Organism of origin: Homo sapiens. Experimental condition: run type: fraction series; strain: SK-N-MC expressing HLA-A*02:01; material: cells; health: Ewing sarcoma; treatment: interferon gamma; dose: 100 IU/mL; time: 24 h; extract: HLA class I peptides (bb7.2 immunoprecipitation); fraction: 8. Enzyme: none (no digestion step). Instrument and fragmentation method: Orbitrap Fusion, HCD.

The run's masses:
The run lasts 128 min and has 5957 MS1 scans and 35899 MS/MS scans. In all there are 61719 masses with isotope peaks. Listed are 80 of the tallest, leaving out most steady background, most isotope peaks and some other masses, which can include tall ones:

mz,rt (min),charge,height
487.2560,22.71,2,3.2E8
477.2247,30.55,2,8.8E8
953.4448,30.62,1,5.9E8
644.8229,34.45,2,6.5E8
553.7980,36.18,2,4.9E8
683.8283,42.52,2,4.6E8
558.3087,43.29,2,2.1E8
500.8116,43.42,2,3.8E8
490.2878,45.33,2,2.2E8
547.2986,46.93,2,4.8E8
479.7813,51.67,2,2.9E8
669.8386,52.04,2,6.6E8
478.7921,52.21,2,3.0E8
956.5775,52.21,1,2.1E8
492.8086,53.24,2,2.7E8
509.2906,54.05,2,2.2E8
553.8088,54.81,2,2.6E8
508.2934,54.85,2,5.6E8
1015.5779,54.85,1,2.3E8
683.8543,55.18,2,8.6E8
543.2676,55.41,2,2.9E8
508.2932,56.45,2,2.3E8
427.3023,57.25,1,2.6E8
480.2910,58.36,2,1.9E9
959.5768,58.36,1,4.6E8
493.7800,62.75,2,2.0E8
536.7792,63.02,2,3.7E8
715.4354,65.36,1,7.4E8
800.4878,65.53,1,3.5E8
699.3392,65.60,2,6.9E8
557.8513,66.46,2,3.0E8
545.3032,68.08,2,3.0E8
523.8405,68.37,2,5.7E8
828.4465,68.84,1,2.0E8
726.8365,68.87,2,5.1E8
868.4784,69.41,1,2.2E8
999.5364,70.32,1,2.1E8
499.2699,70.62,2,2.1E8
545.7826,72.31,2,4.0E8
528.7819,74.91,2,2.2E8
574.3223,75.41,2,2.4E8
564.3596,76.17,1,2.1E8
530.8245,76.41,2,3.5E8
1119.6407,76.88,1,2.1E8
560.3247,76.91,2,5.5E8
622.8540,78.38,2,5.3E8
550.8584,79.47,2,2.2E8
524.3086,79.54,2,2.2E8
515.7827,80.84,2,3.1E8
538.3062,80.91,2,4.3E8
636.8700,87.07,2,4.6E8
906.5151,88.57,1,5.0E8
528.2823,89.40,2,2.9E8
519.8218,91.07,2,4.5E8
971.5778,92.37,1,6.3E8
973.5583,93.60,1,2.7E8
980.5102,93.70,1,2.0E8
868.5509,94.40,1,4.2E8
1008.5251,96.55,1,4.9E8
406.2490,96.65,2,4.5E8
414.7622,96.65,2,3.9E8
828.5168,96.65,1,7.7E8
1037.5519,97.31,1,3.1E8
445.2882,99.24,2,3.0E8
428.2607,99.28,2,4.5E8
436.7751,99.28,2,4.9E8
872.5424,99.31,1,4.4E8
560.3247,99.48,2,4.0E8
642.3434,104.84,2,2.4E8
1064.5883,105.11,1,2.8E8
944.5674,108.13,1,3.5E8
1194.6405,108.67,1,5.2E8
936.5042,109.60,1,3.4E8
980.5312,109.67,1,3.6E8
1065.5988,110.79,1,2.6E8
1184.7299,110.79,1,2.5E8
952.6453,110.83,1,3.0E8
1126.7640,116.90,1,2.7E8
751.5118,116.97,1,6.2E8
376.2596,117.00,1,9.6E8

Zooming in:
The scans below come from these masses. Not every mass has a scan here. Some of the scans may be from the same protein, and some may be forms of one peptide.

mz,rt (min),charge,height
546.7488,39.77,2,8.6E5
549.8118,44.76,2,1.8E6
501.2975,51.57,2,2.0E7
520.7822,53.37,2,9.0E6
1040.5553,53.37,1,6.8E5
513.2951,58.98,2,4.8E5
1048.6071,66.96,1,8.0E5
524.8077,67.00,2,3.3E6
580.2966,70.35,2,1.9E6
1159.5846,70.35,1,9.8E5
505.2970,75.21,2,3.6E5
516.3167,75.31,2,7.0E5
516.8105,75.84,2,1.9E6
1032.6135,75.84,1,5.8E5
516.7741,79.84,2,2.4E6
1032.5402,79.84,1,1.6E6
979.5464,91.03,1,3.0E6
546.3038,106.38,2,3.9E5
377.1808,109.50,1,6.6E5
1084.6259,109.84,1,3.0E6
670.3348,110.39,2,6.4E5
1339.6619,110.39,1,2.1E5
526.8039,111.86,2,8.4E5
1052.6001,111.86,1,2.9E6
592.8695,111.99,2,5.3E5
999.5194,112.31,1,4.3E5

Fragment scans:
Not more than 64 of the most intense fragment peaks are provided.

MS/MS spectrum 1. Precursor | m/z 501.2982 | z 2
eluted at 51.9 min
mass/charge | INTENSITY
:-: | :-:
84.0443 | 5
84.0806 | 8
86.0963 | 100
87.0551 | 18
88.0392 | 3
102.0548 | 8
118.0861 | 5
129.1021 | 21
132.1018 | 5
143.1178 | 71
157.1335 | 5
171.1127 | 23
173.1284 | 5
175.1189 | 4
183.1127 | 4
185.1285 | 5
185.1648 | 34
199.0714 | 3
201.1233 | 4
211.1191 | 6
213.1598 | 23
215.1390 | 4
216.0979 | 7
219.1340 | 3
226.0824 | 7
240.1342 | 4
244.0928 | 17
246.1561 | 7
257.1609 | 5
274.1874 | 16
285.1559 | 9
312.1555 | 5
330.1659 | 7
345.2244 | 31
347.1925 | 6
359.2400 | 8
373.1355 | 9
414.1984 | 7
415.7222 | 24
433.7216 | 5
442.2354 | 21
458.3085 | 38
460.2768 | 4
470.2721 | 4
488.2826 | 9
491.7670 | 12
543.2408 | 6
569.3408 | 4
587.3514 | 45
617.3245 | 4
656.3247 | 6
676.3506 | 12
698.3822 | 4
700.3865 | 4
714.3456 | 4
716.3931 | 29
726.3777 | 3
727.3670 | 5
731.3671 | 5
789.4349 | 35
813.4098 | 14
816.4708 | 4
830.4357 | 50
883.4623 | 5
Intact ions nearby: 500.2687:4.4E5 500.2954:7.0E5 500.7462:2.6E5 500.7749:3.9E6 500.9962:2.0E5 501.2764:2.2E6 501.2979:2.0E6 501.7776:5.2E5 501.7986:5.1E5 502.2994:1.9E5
Proposed peptide: LVLVTEQSL
Estimated confidence: 45%
Could also be: VILSEIKEA (prob. 35%)
The fragments do not clearly separate these candidates.
Identified fragments, assuming the first:
| m/z | ion |
|---|---|
| 132.1018 | y1 |
| 219.1340 | y2 |
| 347.1925 | y3 |
| 676.3506 | y6 |
| 789.4349 | y7 |
| 213.1598 | b2 |
| 201.1233 | y2-H2O |
| 330.1659 | y3-NH3 |
| 185.1648 | a2 |
| 84.0443 | immonium E-H2O |
| 86.0963 | immonium L/I |
| 102.0548 | immonium E |
Likely also present: GLNEEIARV (2+, m/z 500.77): y1 118.0861, b2 171.1127, y2 274.1874, b3 285.1559, y3 345.2244, b4 414.1984, y4 458.3085, b5 543.2408, y5 587.3514, b6 656.3247, y6 716.3931, b7 727.3670, y7 830.4357, b8 883.4623

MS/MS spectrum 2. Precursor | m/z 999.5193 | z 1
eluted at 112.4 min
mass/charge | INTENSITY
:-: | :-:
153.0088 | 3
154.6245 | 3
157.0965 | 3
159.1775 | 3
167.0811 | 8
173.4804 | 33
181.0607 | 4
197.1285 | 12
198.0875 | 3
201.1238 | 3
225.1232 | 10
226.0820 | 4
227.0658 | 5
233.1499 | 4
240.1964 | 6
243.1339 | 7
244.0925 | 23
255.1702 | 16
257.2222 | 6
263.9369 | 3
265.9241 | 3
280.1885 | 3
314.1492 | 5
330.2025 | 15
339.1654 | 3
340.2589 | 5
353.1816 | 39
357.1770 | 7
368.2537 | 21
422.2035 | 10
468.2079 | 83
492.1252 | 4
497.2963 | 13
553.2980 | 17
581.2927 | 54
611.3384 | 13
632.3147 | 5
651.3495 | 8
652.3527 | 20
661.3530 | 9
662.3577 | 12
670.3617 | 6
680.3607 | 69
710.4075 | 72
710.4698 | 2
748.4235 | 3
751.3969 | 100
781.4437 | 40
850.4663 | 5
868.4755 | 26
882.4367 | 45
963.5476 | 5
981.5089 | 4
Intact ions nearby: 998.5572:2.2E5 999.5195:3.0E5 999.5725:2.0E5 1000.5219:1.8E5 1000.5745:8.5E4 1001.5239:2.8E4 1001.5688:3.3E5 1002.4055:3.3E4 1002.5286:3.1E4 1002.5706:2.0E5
Proposed peptide: (pyro)-QLQDLVAMV
Estimated confidence: 99%
From: Pericentriolar material 1 protein (PCM1, Q15154)
Identified fragments:
| m/z | ion |
|---|---|
| 225.1232 | b2 |
| 353.1816 | b3 |
| 468.2079 | b4 |
| 581.2927 | b5 |
| 680.3607 | b6 |
| 751.3969 | b7 |
| 882.4367 | b8 |
| 197.1285 | a2 |
| 553.2980 | a5 |
| 981.5089 | prec-H2O |
| 244.0925 | internal QD |
| 357.1770 | internal LQD |

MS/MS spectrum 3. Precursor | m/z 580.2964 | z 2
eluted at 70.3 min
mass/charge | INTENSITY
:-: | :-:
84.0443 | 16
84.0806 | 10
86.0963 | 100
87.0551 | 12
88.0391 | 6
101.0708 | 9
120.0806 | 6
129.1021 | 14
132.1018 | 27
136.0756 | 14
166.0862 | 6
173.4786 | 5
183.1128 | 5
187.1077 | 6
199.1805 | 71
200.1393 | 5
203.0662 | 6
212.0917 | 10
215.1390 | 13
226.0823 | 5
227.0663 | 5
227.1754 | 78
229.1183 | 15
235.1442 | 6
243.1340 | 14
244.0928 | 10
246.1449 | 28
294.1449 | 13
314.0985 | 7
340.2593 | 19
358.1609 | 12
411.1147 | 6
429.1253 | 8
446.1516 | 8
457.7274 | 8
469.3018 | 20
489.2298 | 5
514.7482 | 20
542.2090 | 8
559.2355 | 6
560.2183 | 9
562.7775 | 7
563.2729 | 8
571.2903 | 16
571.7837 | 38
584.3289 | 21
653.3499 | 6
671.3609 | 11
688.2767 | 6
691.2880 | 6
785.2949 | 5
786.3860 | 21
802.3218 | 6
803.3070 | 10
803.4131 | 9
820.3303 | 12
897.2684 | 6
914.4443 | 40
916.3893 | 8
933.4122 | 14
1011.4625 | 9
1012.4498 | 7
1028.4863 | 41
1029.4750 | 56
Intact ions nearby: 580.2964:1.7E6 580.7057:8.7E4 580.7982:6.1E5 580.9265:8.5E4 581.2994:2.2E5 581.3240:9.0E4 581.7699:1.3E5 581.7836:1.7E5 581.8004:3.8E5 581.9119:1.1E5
Proposed peptide: ILIEDSDQNL
Estimated confidence: 99%
From: AP-3 complex subunit delta-1 (AP3D1, O14617)
Identified fragments:
| m/z | ion |
|---|---|
| 132.1018 | y1 |
| 246.1449 | y2 |
| 489.2298 | y4 |
| 691.2880 | y6 |
| 820.3303 | y7 |
| 933.4122 | y8 |
| 227.1754 | b2 |
| 340.2593 | b3 |
| 469.3018 | b4 |
| 584.3289 | b5 |
| 671.3609 | b6 |
| 786.3860 | b7 |
| 914.4443 | b8 |
| 1028.4863 | b9 |
| 229.1183 | y2-NH3 |
| 559.2355 | y5-NH3 |
| 802.3218 | y7-H2O |
| 803.3070 | y7-NH3 |
| 916.3893 | y8-NH3 |
| 1029.4750 | y9-NH3 |
| 653.3499 | b6-H2O |
| 1011.4625 | b9-NH3 |
| 199.1805 | a2 |
| 571.2903 | prec-H2O++ |
| 571.7837 | prec-NH3++ |
| 203.0662 | internal DS |
| 215.1390 | internal IE-CO |
| 243.1340 | internal IE |
| 244.0928 | internal DQ |
| 358.1609 | internal IED |
| 446.1516 | internal DSDQ |
| 84.0443 | immonium E-H2O |
| 86.0963 | immonium L/I |
| 87.0551 | immonium N |
| 88.0391 | immonium D |
| 101.0708 | immonium Q |

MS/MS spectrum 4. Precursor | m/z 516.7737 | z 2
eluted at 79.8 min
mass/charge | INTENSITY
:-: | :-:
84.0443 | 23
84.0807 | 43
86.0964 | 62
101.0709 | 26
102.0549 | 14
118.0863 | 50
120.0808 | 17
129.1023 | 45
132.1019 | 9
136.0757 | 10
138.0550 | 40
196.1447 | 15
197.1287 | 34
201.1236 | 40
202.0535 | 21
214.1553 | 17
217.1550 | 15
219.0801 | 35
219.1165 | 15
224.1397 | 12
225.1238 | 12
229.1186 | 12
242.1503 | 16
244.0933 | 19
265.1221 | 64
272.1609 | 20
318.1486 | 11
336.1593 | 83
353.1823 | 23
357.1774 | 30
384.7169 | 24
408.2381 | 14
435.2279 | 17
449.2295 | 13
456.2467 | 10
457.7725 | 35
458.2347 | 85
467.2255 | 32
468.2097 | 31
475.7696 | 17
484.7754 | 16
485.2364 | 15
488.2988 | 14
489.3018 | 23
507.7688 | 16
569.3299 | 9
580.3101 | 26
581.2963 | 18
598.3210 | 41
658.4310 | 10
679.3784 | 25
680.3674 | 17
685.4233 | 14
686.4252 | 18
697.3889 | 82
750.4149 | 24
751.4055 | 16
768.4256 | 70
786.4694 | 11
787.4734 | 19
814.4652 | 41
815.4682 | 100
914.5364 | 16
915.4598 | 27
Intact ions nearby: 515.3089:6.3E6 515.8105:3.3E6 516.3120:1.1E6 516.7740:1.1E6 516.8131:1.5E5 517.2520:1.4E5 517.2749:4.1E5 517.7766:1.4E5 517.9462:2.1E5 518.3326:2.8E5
Proposed peptide: QLQDLVAM(ox)V
Estimated confidence: 99%
From: Pericentriolar material 1 protein (PCM1, Q15154)
Identified fragments:
| m/z | ion |
|---|---|
| 118.0863 | y1 |
| 265.1221 | y2 |
| 336.1593 | y3 |
| 435.2279 | y4 |
| 242.1503 | b2 |
| 485.2364 | b4 |
| 598.3210 | b5 |
| 697.3889 | b6 |
| 768.4256 | b7 |
| 915.4598 | b8 |
| 201.1236 | y2-CH4SO |
| 272.1609 | y3-CH4SO |
| 318.1486 | y3-H2O |
| 224.1397 | b2-H2O |
| 225.1238 | b2-NH3 |
| 353.1823 | b3-NH3 |
| 467.2255 | b4-H2O |
| 468.2097 | b4-NH3 |
| 580.3101 | b5-H2O |
| 581.2963 | b5-NH3 |
| 679.3784 | b6-H2O |
| 680.3674 | b6-NH3 |
| 750.4149 | b7-H2O |
| 751.4055 | b7-NH3 |
| 101.0709 | a1 |
| 214.1553 | a2 |
| 484.7754 | prec-CH4SO++ |
| 507.7688 | prec-H2O++ |
| 219.0801 | internal AM(ox) |
| 229.1186 | internal DL |
| 244.0933 | internal QD |
| 357.1774 | internal LQD |
| 456.2467 | internal QDLV |
| 84.0443 | immonium Q-NH3 |
| 86.0964 | immonium L/I |

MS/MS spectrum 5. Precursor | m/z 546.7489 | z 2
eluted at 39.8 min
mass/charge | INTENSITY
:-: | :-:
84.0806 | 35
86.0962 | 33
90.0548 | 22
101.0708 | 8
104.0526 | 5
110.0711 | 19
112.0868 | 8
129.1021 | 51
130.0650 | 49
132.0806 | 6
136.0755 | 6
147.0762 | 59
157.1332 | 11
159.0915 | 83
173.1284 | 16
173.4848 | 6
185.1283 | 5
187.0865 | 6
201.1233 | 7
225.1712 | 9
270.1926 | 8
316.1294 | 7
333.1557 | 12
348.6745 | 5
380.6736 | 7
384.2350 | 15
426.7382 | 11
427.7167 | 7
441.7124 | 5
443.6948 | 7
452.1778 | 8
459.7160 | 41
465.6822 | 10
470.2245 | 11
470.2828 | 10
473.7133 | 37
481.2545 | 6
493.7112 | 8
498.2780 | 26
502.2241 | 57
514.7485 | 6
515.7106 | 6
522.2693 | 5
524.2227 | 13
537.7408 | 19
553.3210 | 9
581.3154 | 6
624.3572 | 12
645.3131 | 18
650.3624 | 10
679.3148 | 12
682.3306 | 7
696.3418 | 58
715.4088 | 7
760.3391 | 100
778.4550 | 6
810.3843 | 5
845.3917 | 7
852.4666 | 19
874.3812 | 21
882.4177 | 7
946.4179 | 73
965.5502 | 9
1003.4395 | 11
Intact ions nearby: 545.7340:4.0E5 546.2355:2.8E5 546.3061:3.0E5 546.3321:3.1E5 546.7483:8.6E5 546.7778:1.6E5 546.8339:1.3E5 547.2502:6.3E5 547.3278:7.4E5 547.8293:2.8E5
Proposed peptide: RLNNM(ox)DWGA
Estimated confidence: 99%
From: Pericentriolar material 1 protein (PCM1, Q15154)
Identified fragments:
| m/z | ion |
|---|---|
| 90.0548 | y1 |
| 147.0762 | y2 |
| 333.1557 | y3 |
| 270.1926 | b2 |
| 384.2350 | b3 |
| 498.2780 | b4 |
| 645.3131 | b5 |
| 760.3391 | b6 |
| 380.6736 | b6++ |
| 946.4179 | b7 |
| 473.7133 | b7++ |
| 1003.4395 | b8 |
| 502.2241 | b8++ |
| 481.2545 | b4-NH3 |
| 581.3154 | b5-CH4SO |
| 696.3418 | b6-CH4SO |
| 882.4177 | b7-CH4SO |
| 493.7112 | b8-NH3++ |
| 470.2828 | a4 |
| 514.7485 | prec-CH4SO++ |
| 537.7408 | prec-H2O++ |
| 86.0962 | immonium L/I |
| 104.0526 | immonium M |
| 112.0868 | immonium R-NH3 |
| 159.0915 | immonium W |

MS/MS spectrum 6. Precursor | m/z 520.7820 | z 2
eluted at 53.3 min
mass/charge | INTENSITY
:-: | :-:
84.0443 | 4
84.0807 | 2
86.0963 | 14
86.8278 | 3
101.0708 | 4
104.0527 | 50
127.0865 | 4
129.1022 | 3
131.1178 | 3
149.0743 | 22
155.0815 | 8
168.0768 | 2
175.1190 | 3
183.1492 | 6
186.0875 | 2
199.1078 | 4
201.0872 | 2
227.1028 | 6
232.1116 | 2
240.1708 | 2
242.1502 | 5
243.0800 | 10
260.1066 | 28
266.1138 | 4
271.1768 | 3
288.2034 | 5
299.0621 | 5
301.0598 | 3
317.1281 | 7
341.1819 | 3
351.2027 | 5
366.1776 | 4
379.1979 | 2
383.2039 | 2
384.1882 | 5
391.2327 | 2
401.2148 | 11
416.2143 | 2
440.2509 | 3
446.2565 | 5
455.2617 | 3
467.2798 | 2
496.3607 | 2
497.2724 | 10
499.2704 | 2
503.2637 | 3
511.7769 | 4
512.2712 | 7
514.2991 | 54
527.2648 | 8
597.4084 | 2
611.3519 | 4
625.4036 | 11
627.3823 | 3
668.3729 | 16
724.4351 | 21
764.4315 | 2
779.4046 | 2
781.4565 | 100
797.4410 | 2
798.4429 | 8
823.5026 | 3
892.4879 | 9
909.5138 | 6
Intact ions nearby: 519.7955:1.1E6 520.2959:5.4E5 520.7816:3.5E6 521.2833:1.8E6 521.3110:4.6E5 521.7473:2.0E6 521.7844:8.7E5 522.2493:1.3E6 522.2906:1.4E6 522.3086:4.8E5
Proposed peptide: MQGPIPERI
Estimated confidence: 99%
From: Dual specificity mitogen-activated protein kinase kinase 7 (MAP2K7, O14733)
Identified fragments:
| m/z | ion |
|---|---|
| 288.2034 | y2 |
| 514.2991 | y4 |
| 627.3823 | y5 |
| 724.4351 | y6 |
| 781.4565 | y7 |
| 391.2327 | y7++ |
| 909.5138 | y8 |
| 455.2617 | y8++ |
| 260.1066 | b2 |
| 317.1281 | b3 |
| 527.2648 | b5 |
| 271.1768 | y2-NH3 |
| 497.2724 | y4-NH3 |
| 764.4315 | y7-NH3 |
| 892.4879 | y8-NH3 |
| 446.2565 | y8-H2O++ |
| 243.0800 | b2-NH3 |
| 232.1116 | a2 |
| 499.2704 | a5 |
| 511.7769 | prec-H2O++ |
| 512.2712 | prec-NH3++ |
| 127.0865 | internal GP-CO |
| 155.0815 | internal GP |
| 186.0875 | internal QG |
| 199.1078 | internal PE-CO |
| 227.1028 | internal PE |
| 383.2039 | internal PER |
| 84.0443 | immonium E-H2O |
| 86.0963 | immonium L/I |
| 101.0708 | immonium Q |
| 104.0527 | immonium M |

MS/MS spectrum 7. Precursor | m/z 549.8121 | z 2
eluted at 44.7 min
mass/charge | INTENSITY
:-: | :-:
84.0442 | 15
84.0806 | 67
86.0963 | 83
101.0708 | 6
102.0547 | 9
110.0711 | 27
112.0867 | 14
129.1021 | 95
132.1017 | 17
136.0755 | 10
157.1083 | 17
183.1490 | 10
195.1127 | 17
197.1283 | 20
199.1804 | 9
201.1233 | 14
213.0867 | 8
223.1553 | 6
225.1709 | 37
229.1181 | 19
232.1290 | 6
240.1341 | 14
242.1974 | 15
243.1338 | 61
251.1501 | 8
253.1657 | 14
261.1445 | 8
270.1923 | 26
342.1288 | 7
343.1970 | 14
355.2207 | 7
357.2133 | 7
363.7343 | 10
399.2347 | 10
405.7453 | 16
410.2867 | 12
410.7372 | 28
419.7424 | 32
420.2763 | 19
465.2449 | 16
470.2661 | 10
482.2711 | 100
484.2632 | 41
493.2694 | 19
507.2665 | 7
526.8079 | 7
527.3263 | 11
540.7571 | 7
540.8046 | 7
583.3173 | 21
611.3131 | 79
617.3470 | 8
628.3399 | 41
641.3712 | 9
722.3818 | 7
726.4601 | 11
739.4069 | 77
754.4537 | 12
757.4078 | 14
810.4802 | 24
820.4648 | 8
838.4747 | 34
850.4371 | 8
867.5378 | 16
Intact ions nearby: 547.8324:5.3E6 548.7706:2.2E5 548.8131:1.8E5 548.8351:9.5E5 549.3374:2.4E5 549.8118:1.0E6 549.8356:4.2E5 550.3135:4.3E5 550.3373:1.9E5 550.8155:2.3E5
Proposed peptide: RLPDEKVEL
Estimated confidence: 99%
From: Pericentriolar material 1 protein (PCM1, Q15154)
Identified fragments:
| m/z | ion |
|---|---|
| 132.1017 | y1 |
| 261.1445 | y2 |
| 617.3470 | y5 |
| 270.1923 | b2 |
| 482.2711 | b4 |
| 611.3131 | b5 |
| 739.4069 | b6 |
| 838.4747 | b7 |
| 419.7424 | b7++ |
| 484.2632 | b8++ |
| 243.1338 | y2-H2O |
| 253.1657 | b2-NH3 |
| 465.2449 | b4-NH3 |
| 722.3818 | b6-NH3 |
| 820.4648 | b7-H2O |
| 410.7372 | b7-H2O++ |
| 242.1974 | a2 |
| 583.3173 | a5 |
| 810.4802 | a7 |
| 540.8046 | prec-H2O++ |
| 201.1233 | internal VE-CO |
| 213.0867 | internal PD |
| 229.1181 | internal VE |
| 342.1288 | internal PDE |
| 357.2133 | internal EKV |
| 84.0442 | immonium E-H2O |
| 84.0806 | immonium K-NH3 |
| 86.0963 | immonium L/I |
| 102.0547 | immonium E |
| 112.0867 | immonium R-NH3 |

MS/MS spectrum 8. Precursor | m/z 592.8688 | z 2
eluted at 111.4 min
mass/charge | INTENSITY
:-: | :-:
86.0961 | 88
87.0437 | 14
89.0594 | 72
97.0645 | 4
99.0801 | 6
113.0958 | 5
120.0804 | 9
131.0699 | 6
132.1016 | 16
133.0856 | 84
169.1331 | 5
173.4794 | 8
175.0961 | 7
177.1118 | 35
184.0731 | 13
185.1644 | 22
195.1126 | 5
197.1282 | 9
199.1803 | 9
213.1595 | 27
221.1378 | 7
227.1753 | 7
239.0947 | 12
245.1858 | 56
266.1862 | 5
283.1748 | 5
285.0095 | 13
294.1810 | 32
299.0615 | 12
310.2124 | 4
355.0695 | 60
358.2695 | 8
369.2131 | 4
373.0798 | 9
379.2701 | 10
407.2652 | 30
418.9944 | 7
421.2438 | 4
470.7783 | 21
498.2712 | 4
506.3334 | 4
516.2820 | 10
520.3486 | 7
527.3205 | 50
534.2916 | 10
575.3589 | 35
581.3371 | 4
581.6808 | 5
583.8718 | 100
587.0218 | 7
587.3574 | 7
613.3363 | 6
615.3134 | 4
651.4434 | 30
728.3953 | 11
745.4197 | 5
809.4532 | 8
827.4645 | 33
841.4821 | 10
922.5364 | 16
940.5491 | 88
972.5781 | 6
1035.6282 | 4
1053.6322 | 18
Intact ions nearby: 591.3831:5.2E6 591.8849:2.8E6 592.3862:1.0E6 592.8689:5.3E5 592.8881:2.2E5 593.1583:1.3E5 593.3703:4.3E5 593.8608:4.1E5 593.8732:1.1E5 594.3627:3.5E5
Proposed peptide: VLFSSPPVILL
Estimated confidence: 99%
From: Major prion protein (PRNP, P04156)
Identified fragments:
| m/z | ion |
|---|---|
| 132.1016 | y1 |
| 245.1858 | y2 |
| 358.2695 | y3 |
| 651.4434 | y6 |
| 972.5781 | y9 |
| 213.1595 | b2 |
| 534.2916 | b5 |
| 728.3953 | b7 |
| 827.4645 | b8 |
| 940.5491 | b9 |
| 1053.6322 | b10 |
| 227.1753 | y2-H2O |
| 516.2820 | b5-H2O |
| 613.3363 | b6-H2O |
| 809.4532 | b8-H2O |
| 922.5364 | b9-H2O |
| 1035.6282 | b10-H2O |
| 185.1644 | a2 |
| 169.1331 | internal PV-CO |
| 195.1126 | internal PP |
| 197.1282 | internal PV |
| 294.1810 | internal PPV |
| 310.2124 | internal PVI |
| 407.2652 | internal PPVI |
| 520.3486 | internal PPVIL |
| 86.0961 | immonium L/I |
| 120.0804 | immonium F |

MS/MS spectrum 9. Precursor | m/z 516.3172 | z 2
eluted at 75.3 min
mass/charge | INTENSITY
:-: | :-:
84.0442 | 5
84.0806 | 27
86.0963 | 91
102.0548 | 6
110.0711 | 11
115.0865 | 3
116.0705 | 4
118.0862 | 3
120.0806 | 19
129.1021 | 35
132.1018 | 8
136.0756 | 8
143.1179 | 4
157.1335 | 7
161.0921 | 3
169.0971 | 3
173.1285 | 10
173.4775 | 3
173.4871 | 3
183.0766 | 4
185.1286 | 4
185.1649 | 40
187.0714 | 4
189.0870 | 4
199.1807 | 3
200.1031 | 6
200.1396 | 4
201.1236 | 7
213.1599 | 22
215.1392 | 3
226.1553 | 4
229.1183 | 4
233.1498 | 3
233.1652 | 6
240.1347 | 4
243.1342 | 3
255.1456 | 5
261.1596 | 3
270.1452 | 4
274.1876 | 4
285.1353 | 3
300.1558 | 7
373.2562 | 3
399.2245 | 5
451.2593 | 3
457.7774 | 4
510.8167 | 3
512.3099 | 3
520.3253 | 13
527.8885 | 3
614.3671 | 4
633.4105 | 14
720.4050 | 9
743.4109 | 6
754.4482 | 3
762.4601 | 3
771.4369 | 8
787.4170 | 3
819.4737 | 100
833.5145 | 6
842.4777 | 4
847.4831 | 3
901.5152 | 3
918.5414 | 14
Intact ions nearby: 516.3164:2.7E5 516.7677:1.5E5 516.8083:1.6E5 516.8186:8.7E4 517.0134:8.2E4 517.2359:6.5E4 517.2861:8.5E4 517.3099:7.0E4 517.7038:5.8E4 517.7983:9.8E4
Proposed peptide: IVGEIFVRV
Estimated confidence: 99%
From: DnaJ homolog subfamily C member 13 (DNAJC13, O75165)
Identified fragments:
| m/z | ion |
|---|---|
| 118.0862 | y1 |
| 274.1876 | y2 |
| 373.2562 | y3 |
| 520.3253 | y4 |
| 633.4105 | y5 |
| 819.4737 | y7 |
| 918.5414 | y8 |
| 213.1599 | b2 |
| 399.2245 | b4 |
| 512.3099 | b5 |
| 457.7774 | b8++ |
| 901.5152 | y8-NH3 |
| 451.2593 | y8-NH3++ |
| 185.1649 | a2 |
| 187.0714 | internal GE |
| 215.1392 | internal EI-CO |
| 233.1652 | internal IF-CO |
| 243.1342 | internal EI |
| 261.1596 | internal IF |
| 300.1558 | internal GEI |
| 84.0442 | immonium E-H2O |
| 86.0963 | immonium L/I |
| 102.0548 | immonium E |
| 120.0806 | immonium F |

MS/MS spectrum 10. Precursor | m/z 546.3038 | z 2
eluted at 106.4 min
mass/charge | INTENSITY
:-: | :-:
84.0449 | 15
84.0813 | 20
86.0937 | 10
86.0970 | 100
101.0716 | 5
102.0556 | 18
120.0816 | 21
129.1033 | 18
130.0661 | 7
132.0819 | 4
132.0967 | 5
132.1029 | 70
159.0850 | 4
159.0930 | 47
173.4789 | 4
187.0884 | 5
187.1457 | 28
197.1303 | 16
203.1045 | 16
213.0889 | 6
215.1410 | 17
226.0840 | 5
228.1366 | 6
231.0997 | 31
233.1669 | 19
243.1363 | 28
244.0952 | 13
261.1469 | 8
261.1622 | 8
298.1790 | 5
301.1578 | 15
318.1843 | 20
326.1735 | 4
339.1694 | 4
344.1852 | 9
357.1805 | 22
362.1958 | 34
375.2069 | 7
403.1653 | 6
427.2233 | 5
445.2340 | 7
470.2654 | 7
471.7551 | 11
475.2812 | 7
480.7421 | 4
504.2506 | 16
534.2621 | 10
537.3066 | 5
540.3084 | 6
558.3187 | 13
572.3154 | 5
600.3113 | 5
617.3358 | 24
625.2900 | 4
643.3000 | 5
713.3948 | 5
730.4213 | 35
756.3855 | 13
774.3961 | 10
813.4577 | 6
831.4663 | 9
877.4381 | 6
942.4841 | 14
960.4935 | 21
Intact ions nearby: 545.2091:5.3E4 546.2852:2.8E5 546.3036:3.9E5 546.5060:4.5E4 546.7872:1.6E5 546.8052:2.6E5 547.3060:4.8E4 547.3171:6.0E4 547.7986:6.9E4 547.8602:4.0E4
Proposed peptide: FINELITEL
Estimated confidence: 98%
From: Protein broad-minded (TBC1D32, Q96NH3)
Identified fragments:
| m/z | ion |
|---|---|
| 132.1029 | y1 |
| 261.1469 | y2 |
| 362.1958 | y3 |
| 475.2812 | y4 |
| 261.1622 | b2 |
| 375.2069 | b3 |
| 504.2506 | b4 |
| 617.3358 | b5 |
| 730.4213 | b6 |
| 831.4663 | b7 |
| 243.1363 | y2-H2O |
| 344.1852 | y3-H2O |
| 600.3113 | b5-NH3 |
| 713.3948 | b6-NH3 |
| 813.4577 | b7-H2O |
| 233.1669 | a2 |
| 537.3066 | prec-H2O++ |
| 187.1457 | internal IT-CO |
| 197.1303 | internal IT-H2O |
| 203.1045 | internal TE-CO |
| 213.0889 | internal TE-H2O |
| 215.1410 | internal IT |
| 226.0840 | internal NE-H2O |
| 228.1366 | internal IN |
| 231.0997 | internal TE |
| 244.0952 | internal NE |
| 339.1694 | internal INE-H2O |
| 357.1805 | internal INE |
| 470.2654 | internal INEL |
| 84.0449 | immonium E-H2O |
| 86.0970 | immonium L/I |
| 102.0556 | immonium E |
| 120.0816 | immonium F |

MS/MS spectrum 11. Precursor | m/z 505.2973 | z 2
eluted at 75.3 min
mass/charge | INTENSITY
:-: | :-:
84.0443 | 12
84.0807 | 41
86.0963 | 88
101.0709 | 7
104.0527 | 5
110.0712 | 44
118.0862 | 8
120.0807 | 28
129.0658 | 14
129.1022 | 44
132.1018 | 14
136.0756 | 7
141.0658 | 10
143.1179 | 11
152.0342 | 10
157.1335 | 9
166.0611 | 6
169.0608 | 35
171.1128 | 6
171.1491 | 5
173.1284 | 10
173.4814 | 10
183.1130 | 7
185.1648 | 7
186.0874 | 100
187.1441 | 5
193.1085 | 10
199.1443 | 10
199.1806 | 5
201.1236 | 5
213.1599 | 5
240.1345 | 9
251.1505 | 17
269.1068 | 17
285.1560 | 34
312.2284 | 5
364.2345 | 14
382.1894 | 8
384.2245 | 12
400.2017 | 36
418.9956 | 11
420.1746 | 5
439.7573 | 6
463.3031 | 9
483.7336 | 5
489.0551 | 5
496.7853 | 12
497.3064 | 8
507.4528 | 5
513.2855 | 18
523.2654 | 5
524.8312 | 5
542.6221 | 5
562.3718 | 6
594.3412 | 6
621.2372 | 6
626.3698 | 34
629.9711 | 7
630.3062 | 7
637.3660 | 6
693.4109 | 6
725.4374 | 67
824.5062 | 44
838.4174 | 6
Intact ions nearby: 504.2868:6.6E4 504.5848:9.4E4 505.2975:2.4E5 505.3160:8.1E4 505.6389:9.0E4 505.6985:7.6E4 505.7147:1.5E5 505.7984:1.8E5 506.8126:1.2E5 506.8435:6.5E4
Proposed peptide: GQVVIIHML
Estimated confidence: 99%
From: AP-3 complex subunit beta-1 (AP3B1, O00203)
Identified fragments:
| m/z | ion |
|---|---|
| 132.1018 | y1 |
| 400.2017 | y3 |
| 513.2855 | y4 |
| 626.3698 | y5 |
| 725.4374 | y6 |
| 824.5062 | y7 |
| 186.0874 | b2 |
| 285.1560 | b3 |
| 384.2245 | b4 |
| 497.3064 | b5 |
| 382.1894 | y3-H2O |
| 169.0608 | b2-NH3 |
| 496.7853 | prec-NH3++ |
| 171.1491 | internal VV-CO |
| 185.1648 | internal VI-CO |
| 199.1443 | internal VV |
| 213.1599 | internal VI |
| 251.1505 | internal IH |
| 269.1068 | internal HM |
| 312.2284 | internal VVI |
| 364.2345 | internal IIH |
| 463.3031 | internal VIIH |
| 84.0443 | immonium Q-NH3 |
| 86.0963 | immonium L/I |
| 101.0709 | immonium Q |
| 104.0527 | immonium M |
| 110.0712 | immonium H |

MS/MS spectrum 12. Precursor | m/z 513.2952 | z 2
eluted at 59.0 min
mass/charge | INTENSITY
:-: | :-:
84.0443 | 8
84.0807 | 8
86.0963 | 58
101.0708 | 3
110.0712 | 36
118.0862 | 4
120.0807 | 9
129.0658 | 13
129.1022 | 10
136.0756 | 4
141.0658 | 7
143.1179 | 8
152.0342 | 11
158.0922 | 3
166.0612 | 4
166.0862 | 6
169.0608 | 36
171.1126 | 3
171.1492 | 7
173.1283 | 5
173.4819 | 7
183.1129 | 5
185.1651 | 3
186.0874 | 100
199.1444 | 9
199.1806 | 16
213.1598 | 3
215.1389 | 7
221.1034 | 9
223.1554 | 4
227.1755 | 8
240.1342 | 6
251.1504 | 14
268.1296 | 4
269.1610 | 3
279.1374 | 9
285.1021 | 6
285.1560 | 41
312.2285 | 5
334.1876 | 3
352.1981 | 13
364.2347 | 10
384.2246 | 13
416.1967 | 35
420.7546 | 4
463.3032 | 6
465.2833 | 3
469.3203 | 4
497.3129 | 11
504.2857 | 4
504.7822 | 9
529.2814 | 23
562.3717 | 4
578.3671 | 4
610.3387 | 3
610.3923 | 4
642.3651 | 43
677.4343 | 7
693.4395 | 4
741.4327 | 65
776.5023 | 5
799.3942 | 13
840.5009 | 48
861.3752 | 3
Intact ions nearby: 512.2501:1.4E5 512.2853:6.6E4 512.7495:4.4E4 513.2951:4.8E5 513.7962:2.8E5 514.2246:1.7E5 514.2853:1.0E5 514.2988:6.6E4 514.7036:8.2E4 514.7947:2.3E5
Against scan 11, this peptide measures about 16.00 Da heavier. Recurring here: that scan's b2, b3, b4 and b5. Moved by the same mass: that scan's y3 to 416.1967, y4 to 529.2814, y5 to 642.3651, y6 to 741.4327, y7 to 840.5009.
Proposed peptide: GQVVIIHM(ox)L
Estimated confidence: 99%
From: AP-3 complex subunit beta-1 (AP3B1, O00203)
Identified fragments:
| m/z | ion |
|---|---|
| 279.1374 | y2 |
| 416.1967 | y3 |
| 529.2814 | y4 |
| 642.3651 | y5 |
| 741.4327 | y6 |
| 840.5009 | y7 |
| 420.7546 | y7++ |
| 186.0874 | b2 |
| 285.1560 | b3 |
| 384.2246 | b4 |
| 497.3129 | b5 |
| 610.3923 | b6 |
| 215.1389 | y2-CH4SO |
| 352.1981 | y3-CH4SO |
| 465.2833 | y4-CH4SO |
| 578.3671 | y5-CH4SO |
| 677.4343 | y6-CH4SO |
| 776.5023 | y7-CH4SO |
| 169.0608 | b2-NH3 |
| 268.1296 | b3-NH3 |
| 158.0922 | a2 |
| 504.2857 | prec-H2O++ |
| 504.7822 | prec-NH3++ |
| 171.1492 | internal VV-CO |
| 185.1651 | internal VI-CO |
| 199.1444 | internal VV |
| 199.1806 | internal II-CO |
| 213.1598 | internal VI |
| 223.1554 | internal IH-CO |
| 227.1755 | internal II |
| 251.1504 | internal IH |
| 285.1021 | internal HM(ox) |
| 312.2285 | internal VVI |
| 364.2347 | internal IIH |
| 463.3032 | internal VIIH |
| 84.0443 | immonium Q-NH3 |
| 86.0963 | immonium L/I |
| 101.0708 | immonium Q |
| 110.0712 | immonium H |

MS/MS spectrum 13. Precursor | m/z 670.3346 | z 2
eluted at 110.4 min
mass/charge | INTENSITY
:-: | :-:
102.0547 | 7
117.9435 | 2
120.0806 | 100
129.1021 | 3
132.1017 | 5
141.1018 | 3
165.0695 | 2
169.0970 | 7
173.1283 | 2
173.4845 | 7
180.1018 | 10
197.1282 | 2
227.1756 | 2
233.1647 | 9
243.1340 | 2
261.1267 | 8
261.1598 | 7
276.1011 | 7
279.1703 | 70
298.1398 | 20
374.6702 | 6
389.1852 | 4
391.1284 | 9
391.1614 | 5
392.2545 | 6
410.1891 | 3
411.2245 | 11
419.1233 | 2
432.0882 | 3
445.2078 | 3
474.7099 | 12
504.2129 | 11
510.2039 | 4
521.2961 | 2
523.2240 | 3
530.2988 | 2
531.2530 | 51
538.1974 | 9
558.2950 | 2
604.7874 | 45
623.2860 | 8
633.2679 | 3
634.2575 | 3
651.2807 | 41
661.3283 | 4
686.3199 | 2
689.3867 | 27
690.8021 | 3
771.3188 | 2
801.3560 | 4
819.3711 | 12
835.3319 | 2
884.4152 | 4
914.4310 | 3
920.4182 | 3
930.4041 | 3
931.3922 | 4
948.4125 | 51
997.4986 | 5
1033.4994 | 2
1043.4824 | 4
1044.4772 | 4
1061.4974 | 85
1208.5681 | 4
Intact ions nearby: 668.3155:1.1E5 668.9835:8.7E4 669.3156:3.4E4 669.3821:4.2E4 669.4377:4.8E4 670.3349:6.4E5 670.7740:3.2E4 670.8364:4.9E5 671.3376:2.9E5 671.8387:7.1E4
Proposed peptide: IM(ox)QDFPAEIFL
Estimated confidence: 99%
From: Rotatin (RTTN, Q86VV8)
Identified fragments:
| m/z | ion |
|---|---|
| 132.1017 | y1 |
| 279.1703 | y2 |
| 392.2545 | y3 |
| 521.2961 | y4 |
| 689.3867 | y6 |
| 261.1267 | b2 |
| 389.1852 | b3 |
| 504.2129 | b4 |
| 651.2807 | b5 |
| 819.3711 | b7 |
| 948.4125 | b8 |
| 1061.4974 | b9 |
| 1208.5681 | b10 |
| 261.1598 | y2-H2O |
| 197.1282 | b2-CH4SO |
| 633.2679 | b5-H2O |
| 634.2575 | b5-NH3 |
| 801.3560 | b7-H2O |
| 884.4152 | b8-CH4SO |
| 930.4041 | b8-H2O |
| 931.3922 | b8-NH3 |
| 997.4986 | b9-CH4SO |
| 1043.4824 | b9-H2O |
| 1044.4772 | b9-NH3 |
| 623.2860 | a5 |
| 920.4182 | a8 |
| 1033.4994 | a9 |
| 661.3283 | prec-H2O++ |
| 141.1018 | internal PA-CO |
| 169.0970 | internal PA |
| 243.1340 | internal EI |
| 276.1011 | internal M(ox)Q |
| 298.1398 | internal PAE |
| 391.1284 | internal M(ox)QD |
| 391.1614 | internal QDF |
| 411.2245 | internal PAEI |
| 445.2078 | internal FPAE |
| 538.1974 | internal M(ox)QDF |
| 558.2950 | internal PAEIF |
| 102.0547 | immonium E |
| 120.0806 | immonium F |

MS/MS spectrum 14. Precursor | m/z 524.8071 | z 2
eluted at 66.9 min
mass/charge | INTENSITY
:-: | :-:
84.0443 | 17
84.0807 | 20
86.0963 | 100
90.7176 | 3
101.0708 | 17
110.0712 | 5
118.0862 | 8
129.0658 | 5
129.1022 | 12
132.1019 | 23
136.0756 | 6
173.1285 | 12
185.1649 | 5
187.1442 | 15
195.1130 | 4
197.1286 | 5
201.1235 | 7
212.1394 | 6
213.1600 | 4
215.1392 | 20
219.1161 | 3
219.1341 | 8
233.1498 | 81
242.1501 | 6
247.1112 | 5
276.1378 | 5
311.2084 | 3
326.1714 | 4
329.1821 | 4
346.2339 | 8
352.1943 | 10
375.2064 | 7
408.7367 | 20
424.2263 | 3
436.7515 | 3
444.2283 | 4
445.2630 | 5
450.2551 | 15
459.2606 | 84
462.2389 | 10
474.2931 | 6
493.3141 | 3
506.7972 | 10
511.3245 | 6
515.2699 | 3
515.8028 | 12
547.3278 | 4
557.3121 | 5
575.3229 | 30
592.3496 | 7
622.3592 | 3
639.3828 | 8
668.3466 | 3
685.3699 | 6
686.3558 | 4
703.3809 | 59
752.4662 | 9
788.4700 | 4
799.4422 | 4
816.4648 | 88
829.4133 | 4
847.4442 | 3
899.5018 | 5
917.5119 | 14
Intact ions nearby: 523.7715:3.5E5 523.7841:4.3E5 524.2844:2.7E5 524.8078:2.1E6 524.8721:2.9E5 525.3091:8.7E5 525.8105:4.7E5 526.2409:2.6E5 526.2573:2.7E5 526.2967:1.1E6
Proposed peptide: KM(ox)VSIQITL
Estimated confidence: 99%
From: AP-3 complex subunit beta-1 (AP3B1, O00203)
Identified fragments:
| m/z | ion |
|---|---|
| 132.1019 | y1 |
| 233.1498 | y2 |
| 346.2339 | y3 |
| 474.2931 | y4 |
| 276.1378 | b2 |
| 375.2064 | b3 |
| 462.2389 | b4 |
| 575.3229 | b5 |
| 703.3809 | b6 |
| 352.1943 | b6++ |
| 816.4648 | b7 |
| 408.7367 | b7++ |
| 917.5119 | b8 |
| 459.2606 | b8++ |
| 215.1392 | y2-H2O |
| 212.1394 | b2-CH4SO |
| 311.2084 | b3-CH4SO |
| 444.2283 | b4-H2O |
| 511.3245 | b5-CH4SO |
| 557.3121 | b5-H2O |
| 639.3828 | b6-CH4SO |
| 685.3699 | b6-H2O |
| 686.3558 | b6-NH3 |
| 752.4662 | b7-CH4SO |
| 799.4422 | b7-NH3 |
| 899.5018 | b8-H2O |
| 450.2551 | b8-H2O++ |
| 547.3278 | a5 |
| 788.4700 | a7 |
| 515.8028 | prec-H2O++ |
| 173.1285 | internal SI-CO |
| 201.1235 | internal SI |
| 219.1161 | internal M(ox)V-CO |
| 242.1501 | internal IQ |
| 247.1112 | internal M(ox)V |
| 329.1821 | internal SIQ |
| 84.0443 | immonium Q-NH3 |
| 84.0807 | immonium K-NH3 |
| 86.0963 | immonium L/I |
| 101.0708 | immonium Q |

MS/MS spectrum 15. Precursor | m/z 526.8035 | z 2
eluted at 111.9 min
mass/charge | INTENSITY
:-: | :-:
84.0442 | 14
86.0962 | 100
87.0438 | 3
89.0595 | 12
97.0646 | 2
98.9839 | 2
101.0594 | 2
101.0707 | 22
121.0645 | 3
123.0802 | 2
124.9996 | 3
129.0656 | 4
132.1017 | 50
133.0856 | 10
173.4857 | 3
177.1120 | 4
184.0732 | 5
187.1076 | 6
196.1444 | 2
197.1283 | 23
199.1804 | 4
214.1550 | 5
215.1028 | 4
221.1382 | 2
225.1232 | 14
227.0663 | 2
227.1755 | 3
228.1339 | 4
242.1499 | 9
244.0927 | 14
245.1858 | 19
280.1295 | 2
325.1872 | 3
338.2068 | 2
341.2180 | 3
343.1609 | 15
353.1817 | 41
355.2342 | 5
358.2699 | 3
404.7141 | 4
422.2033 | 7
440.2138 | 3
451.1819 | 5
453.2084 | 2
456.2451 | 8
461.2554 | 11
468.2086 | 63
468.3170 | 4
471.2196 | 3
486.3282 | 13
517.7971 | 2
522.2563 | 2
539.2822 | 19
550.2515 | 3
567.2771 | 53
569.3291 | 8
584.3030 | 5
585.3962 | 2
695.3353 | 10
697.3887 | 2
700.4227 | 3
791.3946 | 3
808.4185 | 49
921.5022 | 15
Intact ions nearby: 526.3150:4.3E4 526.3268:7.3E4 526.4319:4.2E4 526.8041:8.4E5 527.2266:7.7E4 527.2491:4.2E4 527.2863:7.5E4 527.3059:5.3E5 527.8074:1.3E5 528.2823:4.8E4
Proposed peptide: (pyro)-QLQDVQILL
Estimated confidence: 99%
From: UBX domain-containing protein 2B (UBXN2B, Q14CS0)
Identified fragments:
| m/z | ion |
|---|---|
| 132.1017 | y1 |
| 245.1858 | y2 |
| 358.2699 | y3 |
| 486.3282 | y4 |
| 585.3962 | y5 |
| 700.4227 | y6 |
| 225.1232 | b2 |
| 353.1817 | b3 |
| 468.2086 | b4 |
| 567.2771 | b5 |
| 695.3353 | b6 |
| 808.4185 | b7 |
| 921.5022 | b8 |
| 227.1755 | y2-H2O |
| 468.3170 | y4-H2O |
| 451.1819 | b4-NH3 |
| 550.2515 | b5-NH3 |
| 791.3946 | b7-NH3 |
| 84.0442 | a1 |
| 197.1283 | a2 |
| 325.1872 | a3 |
| 440.2138 | a4 |
| 539.2822 | a5 |
| 517.7971 | prec-H2O++ |
| 187.1076 | internal DV-CO |
| 214.1550 | internal LQ-CO |
| 215.1028 | internal DV |
| 228.1339 | internal VQ |
| 242.1499 | internal LQ |
| 244.0927 | internal QD |
| 341.2180 | internal VQI |
| 343.1609 | internal QDV |
| 355.2342 | internal QIL |
| 456.2451 | internal LQDV |
| 471.2196 | internal QDVQ |
| 86.0962 | immonium L/I |
| 101.0707 | immonium Q |

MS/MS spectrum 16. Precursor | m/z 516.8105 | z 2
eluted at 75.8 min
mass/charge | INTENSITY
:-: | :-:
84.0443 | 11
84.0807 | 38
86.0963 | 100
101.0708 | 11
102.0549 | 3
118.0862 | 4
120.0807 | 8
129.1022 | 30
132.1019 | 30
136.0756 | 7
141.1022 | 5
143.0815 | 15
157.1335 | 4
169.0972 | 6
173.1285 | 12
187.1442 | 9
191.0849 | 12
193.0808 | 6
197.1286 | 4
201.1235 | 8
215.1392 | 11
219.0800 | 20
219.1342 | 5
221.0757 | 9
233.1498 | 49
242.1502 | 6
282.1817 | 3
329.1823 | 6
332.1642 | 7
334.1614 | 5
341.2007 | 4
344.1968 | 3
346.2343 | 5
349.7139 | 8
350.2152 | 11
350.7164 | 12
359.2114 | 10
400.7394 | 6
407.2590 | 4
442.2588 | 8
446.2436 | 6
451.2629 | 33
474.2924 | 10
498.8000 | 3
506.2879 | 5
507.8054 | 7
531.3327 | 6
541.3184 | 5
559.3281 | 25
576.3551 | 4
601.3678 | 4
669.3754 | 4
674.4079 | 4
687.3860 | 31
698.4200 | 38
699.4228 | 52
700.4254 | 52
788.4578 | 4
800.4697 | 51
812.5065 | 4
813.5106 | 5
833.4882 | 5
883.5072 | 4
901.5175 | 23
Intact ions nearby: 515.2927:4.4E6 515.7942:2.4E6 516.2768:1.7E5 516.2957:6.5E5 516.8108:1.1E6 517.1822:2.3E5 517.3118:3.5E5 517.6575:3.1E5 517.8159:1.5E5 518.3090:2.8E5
Against scan 14, this peptide measures about 15.99 Da lighter. Shared peaks include that scan's y1, y2, y3 and y4. Moved by the same mass, divided by the ion's charge: scan 14's b3 to 359.2114, b4 to 446.2436, b5 to 559.3281, b6 to 687.3860, b6++ to 344.1968.
Proposed peptide: KMVSIQITL
Estimated confidence: 99%
From: AP-3 complex subunit beta-1 (AP3B1, O00203)
Identified fragments:
| m/z | ion |
|---|---|
| 132.1019 | y1 |
| 233.1498 | y2 |
| 346.2343 | y3 |
| 474.2924 | y4 |
| 674.4079 | y6 |
| 359.2114 | b3 |
| 446.2436 | b4 |
| 559.3281 | b5 |
| 687.3860 | b6 |
| 344.1968 | b6++ |
| 800.4697 | b7 |
| 400.7394 | b7++ |
| 901.5175 | b8 |
| 451.2629 | b8++ |
| 215.1392 | y2-H2O |
| 341.2007 | b3-H2O |
| 541.3184 | b5-H2O |
| 669.3754 | b6-H2O |
| 883.5072 | b8-H2O |
| 442.2588 | b8-H2O++ |
| 531.3327 | a5 |
| 507.8054 | prec-H2O++ |
| 173.1285 | internal SI-CO |
| 201.1235 | internal SI |
| 242.1502 | internal IQ |
| 329.1823 | internal SIQ |
| 84.0443 | immonium Q-NH3 |
| 84.0807 | immonium K-NH3 |
| 86.0963 | immonium L/I |
| 101.0708 | immonium Q |

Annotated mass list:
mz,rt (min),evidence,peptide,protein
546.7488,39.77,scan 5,RLNNM(ox)DWGA,PCM1
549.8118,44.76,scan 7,RLPDEKVEL,PCM1
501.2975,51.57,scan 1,LVLVTEQSL (only a guess),-
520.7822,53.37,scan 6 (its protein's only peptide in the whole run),MQGPIPERI,MAP2K7 (rests on one peptide)
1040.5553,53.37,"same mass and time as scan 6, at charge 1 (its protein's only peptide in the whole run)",MQGPIPERI,MAP2K7 (rests on one peptide)
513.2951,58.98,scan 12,GQVVIIHM(ox)L,AP3B1
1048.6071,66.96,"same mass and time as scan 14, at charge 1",KM(ox)VSIQITL,AP3B1
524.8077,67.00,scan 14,KM(ox)VSIQITL,AP3B1
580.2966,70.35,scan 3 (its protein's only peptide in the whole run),ILIEDSDQNL,AP3D1 (rests on one peptide)
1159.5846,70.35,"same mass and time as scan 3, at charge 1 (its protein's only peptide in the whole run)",ILIEDSDQNL,AP3D1 (rests on one peptide)
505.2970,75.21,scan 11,GQVVIIHML,AP3B1
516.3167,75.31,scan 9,IVGEIFVRV,DNAJC13
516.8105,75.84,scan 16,KMVSIQITL,AP3B1
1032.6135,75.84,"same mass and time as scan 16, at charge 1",KMVSIQITL,AP3B1
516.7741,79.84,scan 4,QLQDLVAM(ox)V,PCM1
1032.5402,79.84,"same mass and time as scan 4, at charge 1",QLQDLVAM(ox)V,PCM1
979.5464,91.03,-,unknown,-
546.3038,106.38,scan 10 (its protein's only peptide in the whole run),FINELITEL,TBC1D32 (rests on one peptide)
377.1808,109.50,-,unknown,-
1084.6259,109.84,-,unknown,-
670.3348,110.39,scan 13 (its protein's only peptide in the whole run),IM(ox)QDFPAEIFL,RTTN (rests on one peptide)
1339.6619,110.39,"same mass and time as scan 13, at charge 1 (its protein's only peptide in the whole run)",IM(ox)QDFPAEIFL,RTTN (rests on one peptide)
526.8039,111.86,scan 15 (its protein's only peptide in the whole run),(pyro)-QLQDVQILL,UBXN2B (rests on one peptide)
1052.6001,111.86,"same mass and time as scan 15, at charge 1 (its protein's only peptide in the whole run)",(pyro)-QLQDVQILL,UBXN2B (rests on one peptide)
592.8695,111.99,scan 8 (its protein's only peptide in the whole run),VLFSSPPVILL,PRNP (rests on one peptide)
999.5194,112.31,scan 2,(pyro)-QLQDLVAMV,PCM1

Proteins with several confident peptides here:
- Scans 2, 4, 5 and 7: 3 peptides of Pericentriolar material 1 protein (PCM1, Q15154). These scans cover residues 28-36, 388-396 and 671-679 of its 2024 residues.
- Scans 11, 12, 14 and 16: 2 peptides of AP-3 complex subunit beta-1 (AP3B1, O00203). These scans cover residues 240-248 and 898-906 of its 1094 residues.